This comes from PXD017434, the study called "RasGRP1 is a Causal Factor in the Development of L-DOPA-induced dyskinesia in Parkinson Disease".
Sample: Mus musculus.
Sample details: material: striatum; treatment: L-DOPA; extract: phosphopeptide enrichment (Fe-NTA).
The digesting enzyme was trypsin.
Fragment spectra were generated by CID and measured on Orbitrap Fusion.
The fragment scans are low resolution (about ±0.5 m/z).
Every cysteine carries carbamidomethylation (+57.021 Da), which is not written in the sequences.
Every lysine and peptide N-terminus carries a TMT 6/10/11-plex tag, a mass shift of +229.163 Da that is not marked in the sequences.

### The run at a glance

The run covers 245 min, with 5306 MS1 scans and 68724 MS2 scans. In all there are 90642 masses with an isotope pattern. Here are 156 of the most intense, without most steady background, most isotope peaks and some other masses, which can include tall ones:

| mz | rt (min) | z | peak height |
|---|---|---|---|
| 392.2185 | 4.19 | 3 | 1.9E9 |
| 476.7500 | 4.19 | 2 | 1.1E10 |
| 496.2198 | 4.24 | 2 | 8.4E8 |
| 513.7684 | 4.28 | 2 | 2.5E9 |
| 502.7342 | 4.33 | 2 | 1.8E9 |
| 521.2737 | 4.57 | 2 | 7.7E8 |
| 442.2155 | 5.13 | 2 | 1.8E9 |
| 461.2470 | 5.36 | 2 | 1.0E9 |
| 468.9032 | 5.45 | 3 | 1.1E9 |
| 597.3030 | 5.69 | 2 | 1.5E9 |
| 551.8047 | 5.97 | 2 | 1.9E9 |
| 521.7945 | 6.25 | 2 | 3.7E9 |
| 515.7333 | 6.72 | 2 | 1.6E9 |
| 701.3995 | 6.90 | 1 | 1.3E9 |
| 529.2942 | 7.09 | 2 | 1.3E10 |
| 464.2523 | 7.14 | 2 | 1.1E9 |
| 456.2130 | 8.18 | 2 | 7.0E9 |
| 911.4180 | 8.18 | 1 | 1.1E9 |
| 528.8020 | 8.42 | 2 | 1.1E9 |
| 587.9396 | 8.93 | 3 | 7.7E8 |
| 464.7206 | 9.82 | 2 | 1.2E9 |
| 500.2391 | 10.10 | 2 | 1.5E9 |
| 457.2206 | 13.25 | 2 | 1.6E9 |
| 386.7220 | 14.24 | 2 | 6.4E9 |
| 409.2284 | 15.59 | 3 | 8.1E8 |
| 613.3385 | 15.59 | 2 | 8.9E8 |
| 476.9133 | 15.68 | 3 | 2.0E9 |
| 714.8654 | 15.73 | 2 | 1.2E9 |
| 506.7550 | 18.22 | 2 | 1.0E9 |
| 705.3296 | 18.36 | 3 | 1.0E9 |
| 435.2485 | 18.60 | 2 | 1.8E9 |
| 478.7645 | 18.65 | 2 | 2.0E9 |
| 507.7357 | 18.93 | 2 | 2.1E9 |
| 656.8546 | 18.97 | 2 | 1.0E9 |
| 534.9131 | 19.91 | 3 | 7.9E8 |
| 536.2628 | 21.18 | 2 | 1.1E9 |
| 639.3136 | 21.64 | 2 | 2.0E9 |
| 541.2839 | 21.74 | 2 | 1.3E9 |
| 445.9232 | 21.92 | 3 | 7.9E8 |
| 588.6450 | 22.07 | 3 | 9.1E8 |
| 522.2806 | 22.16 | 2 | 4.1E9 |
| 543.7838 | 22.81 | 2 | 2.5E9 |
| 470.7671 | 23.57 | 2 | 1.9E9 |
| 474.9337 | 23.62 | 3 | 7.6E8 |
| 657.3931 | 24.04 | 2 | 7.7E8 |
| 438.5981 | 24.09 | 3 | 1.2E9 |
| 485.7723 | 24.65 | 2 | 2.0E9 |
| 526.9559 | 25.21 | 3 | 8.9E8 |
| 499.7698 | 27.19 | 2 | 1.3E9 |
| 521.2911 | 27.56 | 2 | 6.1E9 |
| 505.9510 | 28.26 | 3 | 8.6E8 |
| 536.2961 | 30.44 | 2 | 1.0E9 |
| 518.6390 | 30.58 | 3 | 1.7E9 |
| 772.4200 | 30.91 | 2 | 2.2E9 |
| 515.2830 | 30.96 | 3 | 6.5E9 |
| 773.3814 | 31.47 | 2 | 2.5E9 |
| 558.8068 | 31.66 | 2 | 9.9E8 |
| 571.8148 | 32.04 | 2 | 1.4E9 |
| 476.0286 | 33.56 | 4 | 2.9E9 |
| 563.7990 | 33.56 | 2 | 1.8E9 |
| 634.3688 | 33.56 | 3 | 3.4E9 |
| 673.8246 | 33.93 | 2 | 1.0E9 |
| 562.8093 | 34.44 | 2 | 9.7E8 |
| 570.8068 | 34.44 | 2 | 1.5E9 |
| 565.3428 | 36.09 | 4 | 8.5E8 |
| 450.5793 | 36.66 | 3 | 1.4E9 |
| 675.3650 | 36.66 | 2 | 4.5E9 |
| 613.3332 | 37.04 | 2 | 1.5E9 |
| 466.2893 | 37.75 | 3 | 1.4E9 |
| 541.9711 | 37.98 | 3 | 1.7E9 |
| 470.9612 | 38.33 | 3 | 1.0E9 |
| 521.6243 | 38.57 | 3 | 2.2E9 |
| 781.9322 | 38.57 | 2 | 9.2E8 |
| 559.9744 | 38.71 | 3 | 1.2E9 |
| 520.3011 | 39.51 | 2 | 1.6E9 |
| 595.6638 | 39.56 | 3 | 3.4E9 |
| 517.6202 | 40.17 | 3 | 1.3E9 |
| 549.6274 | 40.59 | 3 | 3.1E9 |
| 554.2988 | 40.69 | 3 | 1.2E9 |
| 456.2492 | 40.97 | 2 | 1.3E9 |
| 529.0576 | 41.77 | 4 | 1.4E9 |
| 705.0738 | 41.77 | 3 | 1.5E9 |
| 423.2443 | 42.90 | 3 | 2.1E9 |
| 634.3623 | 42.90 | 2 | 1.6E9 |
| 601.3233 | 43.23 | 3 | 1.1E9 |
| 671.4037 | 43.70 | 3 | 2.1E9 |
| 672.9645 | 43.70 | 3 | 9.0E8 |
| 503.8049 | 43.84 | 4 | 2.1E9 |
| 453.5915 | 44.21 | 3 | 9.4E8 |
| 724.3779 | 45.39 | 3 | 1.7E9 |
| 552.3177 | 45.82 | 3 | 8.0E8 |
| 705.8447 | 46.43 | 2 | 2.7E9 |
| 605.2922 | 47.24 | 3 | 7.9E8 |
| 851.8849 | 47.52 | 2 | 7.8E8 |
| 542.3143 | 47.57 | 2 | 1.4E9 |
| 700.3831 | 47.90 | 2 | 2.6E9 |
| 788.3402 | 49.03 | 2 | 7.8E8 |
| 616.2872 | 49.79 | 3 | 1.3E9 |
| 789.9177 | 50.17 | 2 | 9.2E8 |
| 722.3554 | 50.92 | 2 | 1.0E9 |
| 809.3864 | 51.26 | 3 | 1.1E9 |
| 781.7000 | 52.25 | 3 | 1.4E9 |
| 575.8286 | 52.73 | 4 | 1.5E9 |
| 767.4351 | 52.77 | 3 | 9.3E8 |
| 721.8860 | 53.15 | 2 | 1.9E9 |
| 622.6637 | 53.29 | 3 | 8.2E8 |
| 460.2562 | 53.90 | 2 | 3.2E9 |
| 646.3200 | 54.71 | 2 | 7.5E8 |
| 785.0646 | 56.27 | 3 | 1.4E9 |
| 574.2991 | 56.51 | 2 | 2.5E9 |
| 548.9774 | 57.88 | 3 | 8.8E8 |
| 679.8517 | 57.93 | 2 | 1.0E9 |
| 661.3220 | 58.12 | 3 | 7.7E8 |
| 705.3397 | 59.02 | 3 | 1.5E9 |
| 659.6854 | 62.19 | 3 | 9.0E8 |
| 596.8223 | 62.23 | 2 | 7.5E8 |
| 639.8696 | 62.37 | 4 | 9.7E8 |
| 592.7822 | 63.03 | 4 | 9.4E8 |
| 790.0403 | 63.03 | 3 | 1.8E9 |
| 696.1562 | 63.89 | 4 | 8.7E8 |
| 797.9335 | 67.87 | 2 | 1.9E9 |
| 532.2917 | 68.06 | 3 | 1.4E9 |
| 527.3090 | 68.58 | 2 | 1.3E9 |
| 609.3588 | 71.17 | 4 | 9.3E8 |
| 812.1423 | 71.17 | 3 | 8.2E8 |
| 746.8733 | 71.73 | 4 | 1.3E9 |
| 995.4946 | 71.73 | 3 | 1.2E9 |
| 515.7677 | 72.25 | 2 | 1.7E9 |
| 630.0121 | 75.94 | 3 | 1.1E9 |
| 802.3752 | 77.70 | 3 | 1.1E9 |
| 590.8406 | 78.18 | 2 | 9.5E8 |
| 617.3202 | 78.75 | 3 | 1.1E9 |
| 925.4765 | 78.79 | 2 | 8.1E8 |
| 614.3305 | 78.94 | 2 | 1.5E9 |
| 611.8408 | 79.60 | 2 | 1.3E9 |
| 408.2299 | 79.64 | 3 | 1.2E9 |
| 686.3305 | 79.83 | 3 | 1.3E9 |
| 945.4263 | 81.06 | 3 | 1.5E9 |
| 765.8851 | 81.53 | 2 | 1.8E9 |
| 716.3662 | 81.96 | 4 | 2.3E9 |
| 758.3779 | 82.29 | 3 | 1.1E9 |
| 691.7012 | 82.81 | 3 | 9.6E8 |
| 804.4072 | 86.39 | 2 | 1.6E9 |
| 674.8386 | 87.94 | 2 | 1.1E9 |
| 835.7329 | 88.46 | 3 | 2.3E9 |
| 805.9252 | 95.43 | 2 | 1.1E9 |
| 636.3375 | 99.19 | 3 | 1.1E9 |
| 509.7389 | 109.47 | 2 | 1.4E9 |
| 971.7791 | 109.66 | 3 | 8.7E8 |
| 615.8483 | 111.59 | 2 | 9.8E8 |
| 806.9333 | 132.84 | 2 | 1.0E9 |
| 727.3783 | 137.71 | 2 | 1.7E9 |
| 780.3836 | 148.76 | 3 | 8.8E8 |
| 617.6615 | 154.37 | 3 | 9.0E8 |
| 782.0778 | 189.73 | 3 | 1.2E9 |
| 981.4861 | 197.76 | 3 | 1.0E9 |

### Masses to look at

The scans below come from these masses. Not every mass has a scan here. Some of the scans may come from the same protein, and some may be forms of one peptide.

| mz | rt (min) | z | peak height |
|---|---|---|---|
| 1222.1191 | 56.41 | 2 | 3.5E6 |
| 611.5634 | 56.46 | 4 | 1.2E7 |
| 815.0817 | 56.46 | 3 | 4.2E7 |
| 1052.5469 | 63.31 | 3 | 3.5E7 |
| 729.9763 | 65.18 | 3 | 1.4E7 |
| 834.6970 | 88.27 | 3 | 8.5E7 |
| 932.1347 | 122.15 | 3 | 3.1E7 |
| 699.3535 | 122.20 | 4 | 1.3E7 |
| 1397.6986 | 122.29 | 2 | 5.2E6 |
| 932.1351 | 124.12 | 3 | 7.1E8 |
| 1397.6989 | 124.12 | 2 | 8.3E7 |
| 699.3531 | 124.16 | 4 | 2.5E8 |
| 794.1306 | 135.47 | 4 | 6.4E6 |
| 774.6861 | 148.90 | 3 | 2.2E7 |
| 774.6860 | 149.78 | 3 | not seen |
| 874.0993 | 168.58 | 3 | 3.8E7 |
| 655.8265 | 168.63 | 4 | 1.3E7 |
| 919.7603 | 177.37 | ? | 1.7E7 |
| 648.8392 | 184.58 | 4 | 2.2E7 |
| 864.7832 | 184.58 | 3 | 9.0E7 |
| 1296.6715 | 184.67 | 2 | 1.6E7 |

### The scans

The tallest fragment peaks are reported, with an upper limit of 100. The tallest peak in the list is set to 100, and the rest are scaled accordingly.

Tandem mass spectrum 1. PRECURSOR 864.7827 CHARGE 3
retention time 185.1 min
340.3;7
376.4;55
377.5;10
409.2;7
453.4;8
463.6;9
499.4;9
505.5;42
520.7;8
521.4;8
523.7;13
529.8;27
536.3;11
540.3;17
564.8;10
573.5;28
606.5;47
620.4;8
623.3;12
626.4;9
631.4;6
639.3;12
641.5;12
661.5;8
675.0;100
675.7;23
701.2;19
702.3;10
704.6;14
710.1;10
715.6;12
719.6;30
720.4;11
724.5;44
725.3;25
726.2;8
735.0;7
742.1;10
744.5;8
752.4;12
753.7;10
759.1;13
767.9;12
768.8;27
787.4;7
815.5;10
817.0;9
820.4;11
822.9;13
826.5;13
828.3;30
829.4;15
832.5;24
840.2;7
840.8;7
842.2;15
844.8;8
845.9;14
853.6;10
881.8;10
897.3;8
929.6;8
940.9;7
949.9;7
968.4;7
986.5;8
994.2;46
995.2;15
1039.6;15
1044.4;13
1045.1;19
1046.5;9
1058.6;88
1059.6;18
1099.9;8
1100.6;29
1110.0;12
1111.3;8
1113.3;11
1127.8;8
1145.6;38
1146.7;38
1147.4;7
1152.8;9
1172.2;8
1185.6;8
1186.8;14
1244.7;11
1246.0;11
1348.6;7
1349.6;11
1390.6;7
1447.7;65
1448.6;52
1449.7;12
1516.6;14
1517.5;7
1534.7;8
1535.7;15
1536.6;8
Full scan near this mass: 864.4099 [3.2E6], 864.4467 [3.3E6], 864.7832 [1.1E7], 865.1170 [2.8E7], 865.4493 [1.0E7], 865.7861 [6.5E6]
Candidate: ANS(+79.97)FVGTAQYVSPELLTEK (0.98)
Source protein: 3-phosphoinositide-dependent protein kinase 1 (Pdpk1, Q9Z2A0)
Identified fragments: 376.4: y1, 377.5: y1+i, 505.5: y2, 573.5: y8(2+), 606.5: y3, 623.3: y9(2+), 631.4: b4-H3PO4, 675.0: b10(2+), 675.7: b11-H3PO4(2+), 704.6: y10(2+), 715.6: b11-H2O(2+), 719.6: y4, 720.4: y4+i, 724.5: b11(2+), 767.9: b12(2+) or b13-H3PO4(2+), 768.8: y11(2+), 787.4: b6-H3PO4, 815.5: y5-NH3, 828.3: b5, 829.4: b5+i, 968.4: b7-H2O, 986.5: b7, 994.2: b16(2+), 1039.6: b8-H2O, 1044.4: b17(2+), 1058.6: y7, 1059.6: y7+i, 1145.6: y8, 1146.7: y18(2+), 1185.6: b9, 1244.7: y9, 1348.6: b10, 1447.7: b11, 1448.6: b11+i, 1534.7: b12

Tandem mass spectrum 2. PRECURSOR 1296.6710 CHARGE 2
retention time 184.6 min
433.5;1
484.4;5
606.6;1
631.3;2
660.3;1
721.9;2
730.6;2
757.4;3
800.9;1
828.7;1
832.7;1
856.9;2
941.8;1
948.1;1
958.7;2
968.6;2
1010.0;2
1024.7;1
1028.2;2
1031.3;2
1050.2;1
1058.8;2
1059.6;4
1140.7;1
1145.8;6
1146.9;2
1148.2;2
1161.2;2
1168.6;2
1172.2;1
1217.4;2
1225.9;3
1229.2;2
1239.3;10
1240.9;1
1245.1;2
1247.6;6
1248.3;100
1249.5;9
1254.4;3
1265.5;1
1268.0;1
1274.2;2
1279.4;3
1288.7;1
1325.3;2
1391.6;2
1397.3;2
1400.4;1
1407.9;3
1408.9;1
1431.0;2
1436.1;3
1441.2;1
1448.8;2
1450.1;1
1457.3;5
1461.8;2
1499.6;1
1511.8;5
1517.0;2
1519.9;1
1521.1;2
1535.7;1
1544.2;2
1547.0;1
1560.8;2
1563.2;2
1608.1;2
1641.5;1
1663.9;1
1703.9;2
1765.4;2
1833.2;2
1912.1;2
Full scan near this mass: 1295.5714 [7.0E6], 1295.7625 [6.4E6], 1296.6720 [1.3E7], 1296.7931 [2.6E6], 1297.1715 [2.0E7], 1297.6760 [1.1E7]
The same neutral mass as scan 1, at another charge. Recurring here: that scan's y7, y8 and y9.
Candidate: ANS(+79.97)FVGTAQYVSPELLTEK (0.90)
Source protein: 3-phosphoinositide-dependent protein kinase 1 (Pdpk1, Q9Z2A0)
Identified fragments: 484.4: b3-H3PO4, 730.6: b5-H3PO4, 1058.8: y7, 1145.8: y8, 1146.9: y8+i, 1168.6: b9-NH3, 1245.1: y9, 1407.9: y10, 1408.9: y10+i

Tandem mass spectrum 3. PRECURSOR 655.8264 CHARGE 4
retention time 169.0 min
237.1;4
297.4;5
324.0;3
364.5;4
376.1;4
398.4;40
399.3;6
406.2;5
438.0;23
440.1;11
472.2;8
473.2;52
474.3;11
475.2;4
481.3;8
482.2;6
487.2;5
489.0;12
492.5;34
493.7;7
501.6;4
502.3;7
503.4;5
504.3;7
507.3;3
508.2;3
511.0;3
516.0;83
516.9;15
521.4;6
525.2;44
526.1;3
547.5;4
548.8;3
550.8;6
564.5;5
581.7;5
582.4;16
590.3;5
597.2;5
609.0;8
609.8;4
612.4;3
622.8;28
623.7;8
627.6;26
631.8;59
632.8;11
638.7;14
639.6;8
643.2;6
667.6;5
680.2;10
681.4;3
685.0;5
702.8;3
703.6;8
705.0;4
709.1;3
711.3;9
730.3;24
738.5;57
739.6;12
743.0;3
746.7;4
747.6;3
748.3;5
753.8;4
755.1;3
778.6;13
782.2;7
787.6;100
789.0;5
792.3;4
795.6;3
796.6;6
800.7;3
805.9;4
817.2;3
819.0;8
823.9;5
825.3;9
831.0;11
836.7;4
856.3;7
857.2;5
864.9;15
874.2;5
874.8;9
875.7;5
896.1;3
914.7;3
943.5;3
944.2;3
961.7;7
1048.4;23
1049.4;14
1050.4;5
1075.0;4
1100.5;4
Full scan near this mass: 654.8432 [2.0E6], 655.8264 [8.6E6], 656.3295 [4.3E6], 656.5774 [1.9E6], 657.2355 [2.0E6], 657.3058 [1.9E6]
Candidate: EWSLESSPAQNWT(+79.97)PPQPK (0.99)
Source protein: ADP-ribosylation factor GTPase-activating protein 1 (Arfgap1, Q9EPJ9)
Identified fragments: 376.1: y1, 398.4: y5(2+), 473.2: y2, 474.3: y2+i, 609.0: b9(2+), 631.8: prec-H3PO4(4+), 638.7: y8(2+), 680.2: y4-H2O, 738.5: y10(2+), 864.9: y13-H2O(2+) or b13-H3PO4(2+), 1048.4: b7, 1049.4: b7+i

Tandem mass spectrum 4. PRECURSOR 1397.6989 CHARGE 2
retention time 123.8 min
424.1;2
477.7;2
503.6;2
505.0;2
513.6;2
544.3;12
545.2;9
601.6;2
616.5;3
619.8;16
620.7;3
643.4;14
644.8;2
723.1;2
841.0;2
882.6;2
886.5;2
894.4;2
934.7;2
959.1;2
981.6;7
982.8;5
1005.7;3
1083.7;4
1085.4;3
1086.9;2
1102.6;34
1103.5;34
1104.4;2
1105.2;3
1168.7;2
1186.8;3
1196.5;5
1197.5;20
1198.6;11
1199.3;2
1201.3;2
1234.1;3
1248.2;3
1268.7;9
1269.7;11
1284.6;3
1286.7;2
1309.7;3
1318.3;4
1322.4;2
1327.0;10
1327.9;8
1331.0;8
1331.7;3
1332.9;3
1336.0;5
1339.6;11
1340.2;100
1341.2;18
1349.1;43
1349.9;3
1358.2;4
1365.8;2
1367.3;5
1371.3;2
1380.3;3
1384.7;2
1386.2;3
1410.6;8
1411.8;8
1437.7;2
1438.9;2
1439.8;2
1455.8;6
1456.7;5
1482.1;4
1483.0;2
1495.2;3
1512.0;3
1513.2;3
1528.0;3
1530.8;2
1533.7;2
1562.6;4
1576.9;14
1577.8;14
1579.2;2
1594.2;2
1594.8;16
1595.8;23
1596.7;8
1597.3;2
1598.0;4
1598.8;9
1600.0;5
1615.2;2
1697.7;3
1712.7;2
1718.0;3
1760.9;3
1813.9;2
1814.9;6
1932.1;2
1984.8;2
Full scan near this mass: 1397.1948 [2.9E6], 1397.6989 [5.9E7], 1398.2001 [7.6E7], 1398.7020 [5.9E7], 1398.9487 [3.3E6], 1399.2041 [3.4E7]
Candidate: QADVPAAVTDAAATT(+79.97)PAAEDAATK (0.95) / QADVPAAVTDAAAT(+79.97)TPAAEDAATK (0.05)
Source protein: Neuromodulin (Gap43, P06837)
Identified fragments, taking the likeliest candidate: 544.3: b3, 643.4: b4, 882.6: b7, 934.7: y7, 981.6: b8, 1005.7: y8, 1102.6: y9, 1197.5: b10, 1198.6: b10+i, 1268.7: b11, 1286.7: y11-H3PO4, 1339.6: b12, 1349.1: prec-H3PO4(2+), 1384.7: y11, 1410.6: b13, 1411.8: b13+i, 1455.8: y12, 1456.7: y12+i, 1594.8: b15-H3PO4, 1598.0: y14, 1813.9: y16, 1814.9: y17-H3PO4

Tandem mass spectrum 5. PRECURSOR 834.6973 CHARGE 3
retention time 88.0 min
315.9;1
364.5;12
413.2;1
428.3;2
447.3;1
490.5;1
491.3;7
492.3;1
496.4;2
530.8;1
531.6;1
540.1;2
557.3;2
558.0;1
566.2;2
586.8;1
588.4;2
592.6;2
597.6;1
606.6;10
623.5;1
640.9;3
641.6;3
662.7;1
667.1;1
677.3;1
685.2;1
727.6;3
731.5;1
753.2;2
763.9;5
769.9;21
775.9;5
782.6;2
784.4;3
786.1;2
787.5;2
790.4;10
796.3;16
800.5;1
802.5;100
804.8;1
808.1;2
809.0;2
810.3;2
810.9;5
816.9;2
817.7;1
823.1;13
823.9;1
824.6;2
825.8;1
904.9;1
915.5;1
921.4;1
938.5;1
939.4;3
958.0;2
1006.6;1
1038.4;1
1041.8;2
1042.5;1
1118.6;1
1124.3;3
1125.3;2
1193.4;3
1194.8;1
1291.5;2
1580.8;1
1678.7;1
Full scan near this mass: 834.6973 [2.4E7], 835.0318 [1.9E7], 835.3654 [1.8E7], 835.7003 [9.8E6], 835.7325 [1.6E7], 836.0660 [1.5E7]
Candidate: AKS(+79.97)PS(+79.97)SDSWTCADASTGR (0.70) / AKS(+79.97)PSSDS(+79.97)WTCADASTGR (0.15) / AKS(+79.97)PSS(+79.97)DSWTCADASTGR (0.10)
Source protein: ADP-ribosylation factor GTPase-activating protein 1 (Arfgap1, Q9EPJ9)
Identified fragments, taking the likeliest candidate: 364.5: b3-H3PO4(2+), 491.3: y5, 492.3: y5+i, 540.1: b6-H3PO4(2+), 588.4: y6-H2O, 606.6: y11(2+), 640.9: b8-H3PO4(2+), 727.6: b3-H3PO4, 784.4: b10-H3PO4(2+), 790.4: y15-H3PO4(2+), 802.5: prec-H3PO4(3+), 824.6: b4-H3PO4, 825.8: b4-H3PO4+i, 1124.3: y10, 1125.3: y10+i

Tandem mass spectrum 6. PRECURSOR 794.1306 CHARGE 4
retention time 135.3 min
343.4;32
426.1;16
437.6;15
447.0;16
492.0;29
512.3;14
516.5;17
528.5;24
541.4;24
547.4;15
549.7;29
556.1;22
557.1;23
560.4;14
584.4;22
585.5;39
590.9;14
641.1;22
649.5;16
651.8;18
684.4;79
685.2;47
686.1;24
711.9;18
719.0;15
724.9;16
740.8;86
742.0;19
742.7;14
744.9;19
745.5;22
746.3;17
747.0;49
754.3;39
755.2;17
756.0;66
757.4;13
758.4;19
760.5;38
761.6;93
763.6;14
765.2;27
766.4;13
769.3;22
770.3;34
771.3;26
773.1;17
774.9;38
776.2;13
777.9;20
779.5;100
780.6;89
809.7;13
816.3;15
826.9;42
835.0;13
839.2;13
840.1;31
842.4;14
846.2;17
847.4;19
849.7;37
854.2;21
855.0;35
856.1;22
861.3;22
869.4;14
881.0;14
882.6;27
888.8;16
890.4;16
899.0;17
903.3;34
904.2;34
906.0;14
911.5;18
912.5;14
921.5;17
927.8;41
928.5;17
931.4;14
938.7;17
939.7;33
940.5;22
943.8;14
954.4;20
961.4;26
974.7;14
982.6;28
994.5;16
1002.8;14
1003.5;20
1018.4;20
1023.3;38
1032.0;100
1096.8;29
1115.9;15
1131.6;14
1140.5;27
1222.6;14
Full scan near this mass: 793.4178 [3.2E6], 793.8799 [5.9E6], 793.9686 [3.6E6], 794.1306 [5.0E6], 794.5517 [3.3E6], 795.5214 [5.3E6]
Candidate: LPSGPTEAEGQADLGPSTSEQNLAS(+79.97)PGPR as its M+1 isotope (0.65) / LPSGPTEAEGQADLGPSTS(+79.97)EQNLASPGPR as its M+1 isotope (0.10) / LPSGPTEAEGQADLGPST(+79.97)SEQNLASPGPR as its M+1 isotope (0.05) / LPSGPTEAEGQADLGPS(+79.97)TSEQNLASPGPR as its M+1 isotope (0.05)
Source protein: C2 calcium-dependent domain-containing protein 4C (C2cd4c, Q5HZI2)
Identified fragments, taking the likeliest candidate: 343.4: b1, 426.1: y4, 584.4: b4, 826.9: b15(2+), 846.2: y16(2+), 903.3: y17(2+), 911.5: b7, 921.5: y9-H3PO4, 982.6: b8 or y20-H3PO4(2+)

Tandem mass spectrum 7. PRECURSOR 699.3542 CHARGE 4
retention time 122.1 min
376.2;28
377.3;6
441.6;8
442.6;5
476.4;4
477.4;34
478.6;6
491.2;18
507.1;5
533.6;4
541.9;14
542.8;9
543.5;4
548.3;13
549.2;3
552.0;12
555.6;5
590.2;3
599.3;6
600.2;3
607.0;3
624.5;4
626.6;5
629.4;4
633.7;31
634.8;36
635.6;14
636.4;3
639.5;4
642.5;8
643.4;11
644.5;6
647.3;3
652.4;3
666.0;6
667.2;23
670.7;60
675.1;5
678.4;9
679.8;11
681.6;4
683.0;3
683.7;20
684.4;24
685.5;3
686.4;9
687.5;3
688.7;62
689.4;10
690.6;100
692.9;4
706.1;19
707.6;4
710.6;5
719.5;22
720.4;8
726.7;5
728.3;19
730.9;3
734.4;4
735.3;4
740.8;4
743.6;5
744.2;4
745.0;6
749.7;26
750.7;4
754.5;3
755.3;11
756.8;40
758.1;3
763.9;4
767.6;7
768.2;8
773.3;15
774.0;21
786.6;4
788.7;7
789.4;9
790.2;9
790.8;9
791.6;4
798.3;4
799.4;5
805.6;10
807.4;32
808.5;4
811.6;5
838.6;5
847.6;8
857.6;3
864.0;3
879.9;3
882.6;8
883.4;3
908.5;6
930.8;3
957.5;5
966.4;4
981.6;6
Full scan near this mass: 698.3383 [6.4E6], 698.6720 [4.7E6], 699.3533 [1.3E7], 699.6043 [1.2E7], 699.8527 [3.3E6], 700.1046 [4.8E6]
Candidate: QADVPAAVTDAAATT(+79.97)PAAEDAATK (0.85) / QADVPAAVTDAAAT(+79.97)TPAAEDAATK (0.10)
Source protein: Neuromodulin (Gap43, P06837)
Identified fragments, taking the likeliest candidate: 376.2: y1, 377.3: y1+i, 477.4: y2, 478.6: y2+i, 548.3: y3, 549.2: y3+i, 552.0: y9(2+), 643.4: b4, 644.5: b4+i, 670.7: b12(2+), 706.1: b13(2+), 728.3: y12(2+), 734.4: y5, 756.8: b14(2+), 811.6: b6, 981.6: b8

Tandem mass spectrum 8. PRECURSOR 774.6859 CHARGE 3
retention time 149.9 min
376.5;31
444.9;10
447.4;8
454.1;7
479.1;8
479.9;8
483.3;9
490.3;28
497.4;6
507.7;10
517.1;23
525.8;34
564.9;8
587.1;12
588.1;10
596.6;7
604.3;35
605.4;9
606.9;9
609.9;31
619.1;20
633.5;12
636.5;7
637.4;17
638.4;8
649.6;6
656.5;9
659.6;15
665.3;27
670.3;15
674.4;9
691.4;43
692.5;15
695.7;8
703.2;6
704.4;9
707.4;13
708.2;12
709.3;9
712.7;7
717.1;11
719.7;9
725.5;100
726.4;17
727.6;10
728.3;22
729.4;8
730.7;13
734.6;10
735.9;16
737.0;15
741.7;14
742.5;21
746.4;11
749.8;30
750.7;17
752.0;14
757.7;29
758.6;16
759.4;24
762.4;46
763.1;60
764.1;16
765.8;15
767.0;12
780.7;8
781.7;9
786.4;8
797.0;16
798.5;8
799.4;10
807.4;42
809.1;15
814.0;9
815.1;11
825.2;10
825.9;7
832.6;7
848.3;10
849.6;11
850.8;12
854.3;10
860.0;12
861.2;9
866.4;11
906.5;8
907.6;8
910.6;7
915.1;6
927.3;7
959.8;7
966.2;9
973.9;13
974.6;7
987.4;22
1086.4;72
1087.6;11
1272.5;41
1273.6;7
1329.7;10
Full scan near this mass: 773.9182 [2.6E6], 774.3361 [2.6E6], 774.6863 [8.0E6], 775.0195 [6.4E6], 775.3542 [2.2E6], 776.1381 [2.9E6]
Candidate: SS(+79.97)DSWDVWGSGSASNNK (0.45) / SSDS(+79.97)WDVWGSGSASNNK (0.40) / S(+79.97)SDSWDVWGSGSASNNK (0.15)
Source protein: ADP-ribosylation factor GTPase-activating protein 1 (Arfgap1, Q9EPJ9)
Identified fragments, taking the likeliest candidate: 490.3: y2, 497.4: y8(2+), 525.8: y9(2+), 604.3: y3, 605.4: y3+i, 609.9: y10-H2O(2+), 619.1: y10(2+), 665.3: b9(2+), 674.4: y4-NH3, 691.4: y4, 692.5: y4+i, 762.4: y5, 780.7: b12(2+), 807.4: b13-H2O(2+), 854.3: b5-H2O, 860.0: b14(2+), 906.5: y7, 973.9: b16(2+), 987.4: b6, 1086.4: b7, 1087.6: b7+i, 1272.5: b8, 1273.6: b8+i

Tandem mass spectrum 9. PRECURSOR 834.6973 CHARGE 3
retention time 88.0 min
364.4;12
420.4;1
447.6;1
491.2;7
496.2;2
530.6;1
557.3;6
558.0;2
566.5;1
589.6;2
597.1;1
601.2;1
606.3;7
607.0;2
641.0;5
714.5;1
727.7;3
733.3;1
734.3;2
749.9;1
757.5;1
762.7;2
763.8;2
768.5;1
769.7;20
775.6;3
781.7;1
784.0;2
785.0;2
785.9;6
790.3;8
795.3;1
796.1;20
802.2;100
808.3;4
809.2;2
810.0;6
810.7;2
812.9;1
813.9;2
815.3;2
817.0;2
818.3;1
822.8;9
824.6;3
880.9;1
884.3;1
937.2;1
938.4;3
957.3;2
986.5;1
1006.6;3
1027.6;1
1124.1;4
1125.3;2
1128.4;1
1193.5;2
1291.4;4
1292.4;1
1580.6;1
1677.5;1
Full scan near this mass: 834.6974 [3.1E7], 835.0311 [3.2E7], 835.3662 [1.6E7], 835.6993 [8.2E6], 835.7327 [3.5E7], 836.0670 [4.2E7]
Candidate: AKS(+79.97)PSSDS(+79.97)WTCADASTGR (0.50) / AKS(+79.97)PS(+79.97)SDSWTCADASTGR (0.30) / AKS(+79.97)PSS(+79.97)DSWTCADASTGR (0.10)
Source protein: ADP-ribosylation factor GTPase-activating protein 1 (Arfgap1, Q9EPJ9)
Identified fragments, taking the likeliest candidate: 364.4: b3-H3PO4(2+), 491.2: y5, 557.3: b7-H3PO4(2+), 606.3: y6, 641.0: b8-H3PO4(2+), 790.3: y15-H3PO4(2+), 802.2: prec-H3PO4(3+), 938.4: y9, 957.3: b13-H3PO4(2+), 1006.6: b13(2+), 1291.4: y11, 1292.4: y11+i

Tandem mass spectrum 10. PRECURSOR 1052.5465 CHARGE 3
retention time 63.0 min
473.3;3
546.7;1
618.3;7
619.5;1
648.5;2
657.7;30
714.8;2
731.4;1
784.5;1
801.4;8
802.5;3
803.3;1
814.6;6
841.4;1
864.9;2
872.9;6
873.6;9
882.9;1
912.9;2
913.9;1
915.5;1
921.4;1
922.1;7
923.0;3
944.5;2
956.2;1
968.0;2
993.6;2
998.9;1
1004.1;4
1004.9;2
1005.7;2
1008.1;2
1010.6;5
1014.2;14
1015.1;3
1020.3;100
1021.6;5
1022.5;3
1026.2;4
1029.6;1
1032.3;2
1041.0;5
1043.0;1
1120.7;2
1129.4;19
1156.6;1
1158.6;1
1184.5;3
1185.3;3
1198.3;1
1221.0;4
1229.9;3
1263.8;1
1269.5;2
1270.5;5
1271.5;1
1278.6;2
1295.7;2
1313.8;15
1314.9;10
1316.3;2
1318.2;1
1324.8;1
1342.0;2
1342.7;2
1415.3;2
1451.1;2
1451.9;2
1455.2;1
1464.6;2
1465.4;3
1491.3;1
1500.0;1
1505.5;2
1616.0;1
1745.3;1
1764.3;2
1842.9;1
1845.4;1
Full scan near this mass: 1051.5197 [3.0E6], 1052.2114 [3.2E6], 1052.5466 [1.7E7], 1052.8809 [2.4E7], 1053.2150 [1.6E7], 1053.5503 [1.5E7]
Candidate: ATTDNS(+79.97)PSSKAEDGPAKEEPK (0.80) / ATTDNSPS(+79.97)SKAEDGPAKEEPK (0.10) / ATTDNSPSS(+79.97)KAEDGPAKEEPK (0.10)
Source protein: Neuromodulin (Gap43, P06837)
Identified fragments, taking the likeliest candidate: 473.3: y2, 618.3: b4, 657.7: y8(2+), 801.4: b6-H3PO4, 802.5: b6-H3PO4+i, 872.9: b13-H3PO4(2+), 922.1: b13(2+), 1020.3: prec-H3PO4(3+), 1129.4: y15(2+), 1221.0: y17-H3PO4(2+), 1269.5: y17(2+), 1313.8: y8, 1314.9: y8+i

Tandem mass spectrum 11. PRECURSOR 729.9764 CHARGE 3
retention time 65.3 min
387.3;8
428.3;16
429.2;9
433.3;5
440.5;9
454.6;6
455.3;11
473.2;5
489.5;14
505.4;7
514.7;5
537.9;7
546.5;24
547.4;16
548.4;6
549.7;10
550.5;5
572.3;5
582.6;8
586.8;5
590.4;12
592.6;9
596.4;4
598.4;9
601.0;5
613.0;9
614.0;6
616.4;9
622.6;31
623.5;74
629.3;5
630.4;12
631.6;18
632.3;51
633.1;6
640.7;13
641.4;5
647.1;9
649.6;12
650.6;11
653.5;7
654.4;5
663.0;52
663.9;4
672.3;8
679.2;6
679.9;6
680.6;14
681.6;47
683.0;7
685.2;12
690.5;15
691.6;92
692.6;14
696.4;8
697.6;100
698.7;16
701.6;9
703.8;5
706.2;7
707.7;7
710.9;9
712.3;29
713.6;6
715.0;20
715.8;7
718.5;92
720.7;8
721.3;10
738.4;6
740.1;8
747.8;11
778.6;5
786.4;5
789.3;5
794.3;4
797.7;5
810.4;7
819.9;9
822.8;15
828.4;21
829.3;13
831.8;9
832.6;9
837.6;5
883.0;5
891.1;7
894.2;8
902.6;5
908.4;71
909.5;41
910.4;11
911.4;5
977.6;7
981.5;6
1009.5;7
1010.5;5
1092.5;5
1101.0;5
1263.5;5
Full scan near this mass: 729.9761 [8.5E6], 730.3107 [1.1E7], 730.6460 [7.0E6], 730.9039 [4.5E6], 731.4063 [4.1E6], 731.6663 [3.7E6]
Candidate: HGSLS(+79.97)ADDSTPDTS(+79.97)PGVR (0.50) / HGS(+79.97)LSADDSTPDTS(+79.97)PGVR (0.35)
Source protein: C2 calcium-dependent domain-containing protein 4C (C2cd4c, Q5HZI2)
Identified fragments, taking the likeliest candidate: 428.3: y4, 440.5: b7-H3PO4(2+), 489.5: b7(2+), 505.4: y9(2+), 590.4: b9(2+), 598.4: y6-H3PO4, 640.7: b10(2+) or b11-H3PO4(2+), 696.4: y6, 697.6: prec-H3PO4(3+), 810.4: y8-H3PO4, 831.8: b14-H3PO4(2+), 883.0: y16(2+), 908.4: y8, 909.5: y8+i, 977.6: b7, 1009.5: y9, 1010.5: y9+i, 1092.5: b8

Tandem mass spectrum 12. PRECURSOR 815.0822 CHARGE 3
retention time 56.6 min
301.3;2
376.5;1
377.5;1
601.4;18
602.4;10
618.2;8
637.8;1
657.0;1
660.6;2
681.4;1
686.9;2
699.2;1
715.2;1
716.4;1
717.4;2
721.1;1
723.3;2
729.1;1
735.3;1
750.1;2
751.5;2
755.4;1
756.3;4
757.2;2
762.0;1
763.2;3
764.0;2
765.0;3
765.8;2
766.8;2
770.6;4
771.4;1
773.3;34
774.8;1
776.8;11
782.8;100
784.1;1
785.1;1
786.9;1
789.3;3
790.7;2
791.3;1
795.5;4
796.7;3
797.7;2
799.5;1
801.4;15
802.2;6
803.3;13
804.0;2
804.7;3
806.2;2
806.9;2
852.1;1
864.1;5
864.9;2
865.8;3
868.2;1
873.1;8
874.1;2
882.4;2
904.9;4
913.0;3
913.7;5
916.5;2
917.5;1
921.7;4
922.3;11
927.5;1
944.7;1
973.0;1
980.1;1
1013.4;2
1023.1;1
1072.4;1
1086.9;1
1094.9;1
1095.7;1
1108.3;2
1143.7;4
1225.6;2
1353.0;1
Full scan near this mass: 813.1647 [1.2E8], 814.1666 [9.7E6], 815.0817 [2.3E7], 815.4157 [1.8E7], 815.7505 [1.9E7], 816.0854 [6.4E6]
Candidate: ATTDNS(+79.97)PSSKAEDGPAK (0.95)
Source protein: Neuromodulin (Gap43, P06837)
Identified fragments: 601.4: y4, 618.2: b4, 773.3: y11(2+), 782.8: prec-H3PO4(3+), 801.4: b6-H3PO4, 802.2: b6-H3PO4+i, 873.1: b13-H3PO4(2+), 913.0: b13-H2O(2+), 916.5: y7, 917.5: y7+i, 922.3: b13(2+) or y14-H3PO4(2+)

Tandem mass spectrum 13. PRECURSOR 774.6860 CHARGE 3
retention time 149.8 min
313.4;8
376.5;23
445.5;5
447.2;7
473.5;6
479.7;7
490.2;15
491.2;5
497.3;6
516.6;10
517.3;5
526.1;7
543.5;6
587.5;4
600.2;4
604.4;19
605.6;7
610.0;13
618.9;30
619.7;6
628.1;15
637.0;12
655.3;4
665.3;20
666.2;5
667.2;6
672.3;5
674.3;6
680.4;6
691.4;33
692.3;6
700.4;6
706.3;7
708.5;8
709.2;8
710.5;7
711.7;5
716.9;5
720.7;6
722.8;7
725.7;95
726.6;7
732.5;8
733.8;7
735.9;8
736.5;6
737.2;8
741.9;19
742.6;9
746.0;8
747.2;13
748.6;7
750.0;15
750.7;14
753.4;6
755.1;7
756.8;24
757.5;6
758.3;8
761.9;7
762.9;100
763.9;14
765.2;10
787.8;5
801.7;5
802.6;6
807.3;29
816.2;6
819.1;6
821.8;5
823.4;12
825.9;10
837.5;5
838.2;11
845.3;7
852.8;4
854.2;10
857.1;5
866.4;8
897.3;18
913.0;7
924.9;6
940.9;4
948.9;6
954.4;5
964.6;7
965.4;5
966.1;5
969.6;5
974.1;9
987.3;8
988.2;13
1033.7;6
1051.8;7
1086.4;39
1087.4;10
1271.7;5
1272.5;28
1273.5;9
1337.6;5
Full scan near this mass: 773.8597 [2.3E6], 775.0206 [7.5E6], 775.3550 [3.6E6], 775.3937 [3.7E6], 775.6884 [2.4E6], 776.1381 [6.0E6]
Candidate: SSDS(+79.97)WDVWGSGSASNNK (0.40) / SS(+79.97)DSWDVWGSGSASNNK (0.40) / S(+79.97)SDSWDVWGSGSASNNK (0.15)
Source protein: ADP-ribosylation factor GTPase-activating protein 1 (Arfgap1, Q9EPJ9)
Identified fragments, taking the likeliest candidate: 490.2: y2, 497.3: y8(2+), 604.4: y3, 610.0: y10-H2O(2+), 618.9: y10(2+), 637.0: b8(2+), 665.3: b9(2+), 691.4: y4, 692.3: y4+i, 709.2: b10(2+), 725.7: y12(2+), 741.9: prec-H3PO4(3+), 807.3: b13-H2O(2+), 854.2: b5-H2O, 924.9: b16-H3PO4(2+), 954.4: y16-H3PO4(2+), 974.1: b16(2+), 987.3: b6, 1086.4: b7, 1087.4: b7+i, 1272.5: b8, 1273.5: b8+i

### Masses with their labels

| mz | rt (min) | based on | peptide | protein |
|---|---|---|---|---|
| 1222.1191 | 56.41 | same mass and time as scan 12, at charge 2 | ATTDNS(+79.97)PSSKAEDGPAK | Gap43 |
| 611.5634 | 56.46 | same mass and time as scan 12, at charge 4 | ATTDNS(+79.97)PSSKAEDGPAK | Gap43 |
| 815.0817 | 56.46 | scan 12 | ATTDNS(+79.97)PSSKAEDGPAK | Gap43 |
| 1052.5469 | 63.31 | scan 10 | ATTDNS(+79.97)PSSKAEDGPAKEEPK (site uncertain) | Gap43 |
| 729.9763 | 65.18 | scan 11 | HGSLS(+79.97)ADDSTPDTS(+79.97)PGVR (site uncertain) | C2cd4c |
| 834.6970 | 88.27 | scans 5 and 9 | AKS(+79.97)PS(+79.97)SDSWTCADASTGR (site uncertain) | Arfgap1 |
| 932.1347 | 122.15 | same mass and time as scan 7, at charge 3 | QADVPAAVTDAAATT(+79.97)PAAEDAATK (site uncertain) | Gap43 |
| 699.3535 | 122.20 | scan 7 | QADVPAAVTDAAATT(+79.97)PAAEDAATK (site uncertain) | Gap43 |
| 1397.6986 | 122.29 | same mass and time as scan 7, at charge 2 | QADVPAAVTDAAATT(+79.97)PAAEDAATK (site uncertain) | Gap43 |
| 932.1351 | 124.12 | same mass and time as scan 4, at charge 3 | QADVPAAVTDAAATT(+79.97)PAAEDAATK (site uncertain) | Gap43 |
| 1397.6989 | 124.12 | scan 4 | QADVPAAVTDAAATT(+79.97)PAAEDAATK (site uncertain) | Gap43 |
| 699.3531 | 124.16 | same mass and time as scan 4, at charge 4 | QADVPAAVTDAAATT(+79.97)PAAEDAATK (site uncertain) | Gap43 |
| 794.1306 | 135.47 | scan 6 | LPSGPTEAEGQADLGPSTSEQNLAS(+79.97)PGPR as its M+1 isotope (site uncertain) | C2cd4c |
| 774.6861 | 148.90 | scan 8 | SS(+79.97)DSWDVWGSGSASNNK (site uncertain) | Arfgap1 |
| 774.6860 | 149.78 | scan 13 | SSDS(+79.97)WDVWGSGSASNNK (site uncertain) | Arfgap1 |
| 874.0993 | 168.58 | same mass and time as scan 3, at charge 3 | EWSLESSPAQNWT(+79.97)PPQPK | Arfgap1 |
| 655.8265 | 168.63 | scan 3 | EWSLESSPAQNWT(+79.97)PPQPK | Arfgap1 |
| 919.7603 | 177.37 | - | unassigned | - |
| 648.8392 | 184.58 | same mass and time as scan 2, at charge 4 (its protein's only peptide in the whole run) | ANS(+79.97)FVGTAQYVSPELLTEK | Pdpk1 (rests on one peptide) |
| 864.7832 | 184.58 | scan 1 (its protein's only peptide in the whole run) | ANS(+79.97)FVGTAQYVSPELLTEK | Pdpk1 (rests on one peptide) |
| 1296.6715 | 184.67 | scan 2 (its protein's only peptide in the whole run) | ANS(+79.97)FVGTAQYVSPELLTEK | Pdpk1 (rests on one peptide) |

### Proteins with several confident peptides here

- Scans 3, 5, 8, 9 and 13: 3 peptides of ADP-ribosylation factor GTPase-activating protein 1 (Arfgap1, Q9EPJ9). These scans cover residues 123-140, 340-357 and 359-375 of its 414 residues.
- Scans 4, 7, 10 and 12: 3 peptides of Neuromodulin (Gap43, P06837). These scans cover residues 137-181 of its 227 residues.
- Scans 6 and 11: 2 peptides of C2 calcium-dependent domain-containing protein 4C (C2cd4c, Q5HZI2). These scans cover residues 53-81 and 257-274 of its 419 residues.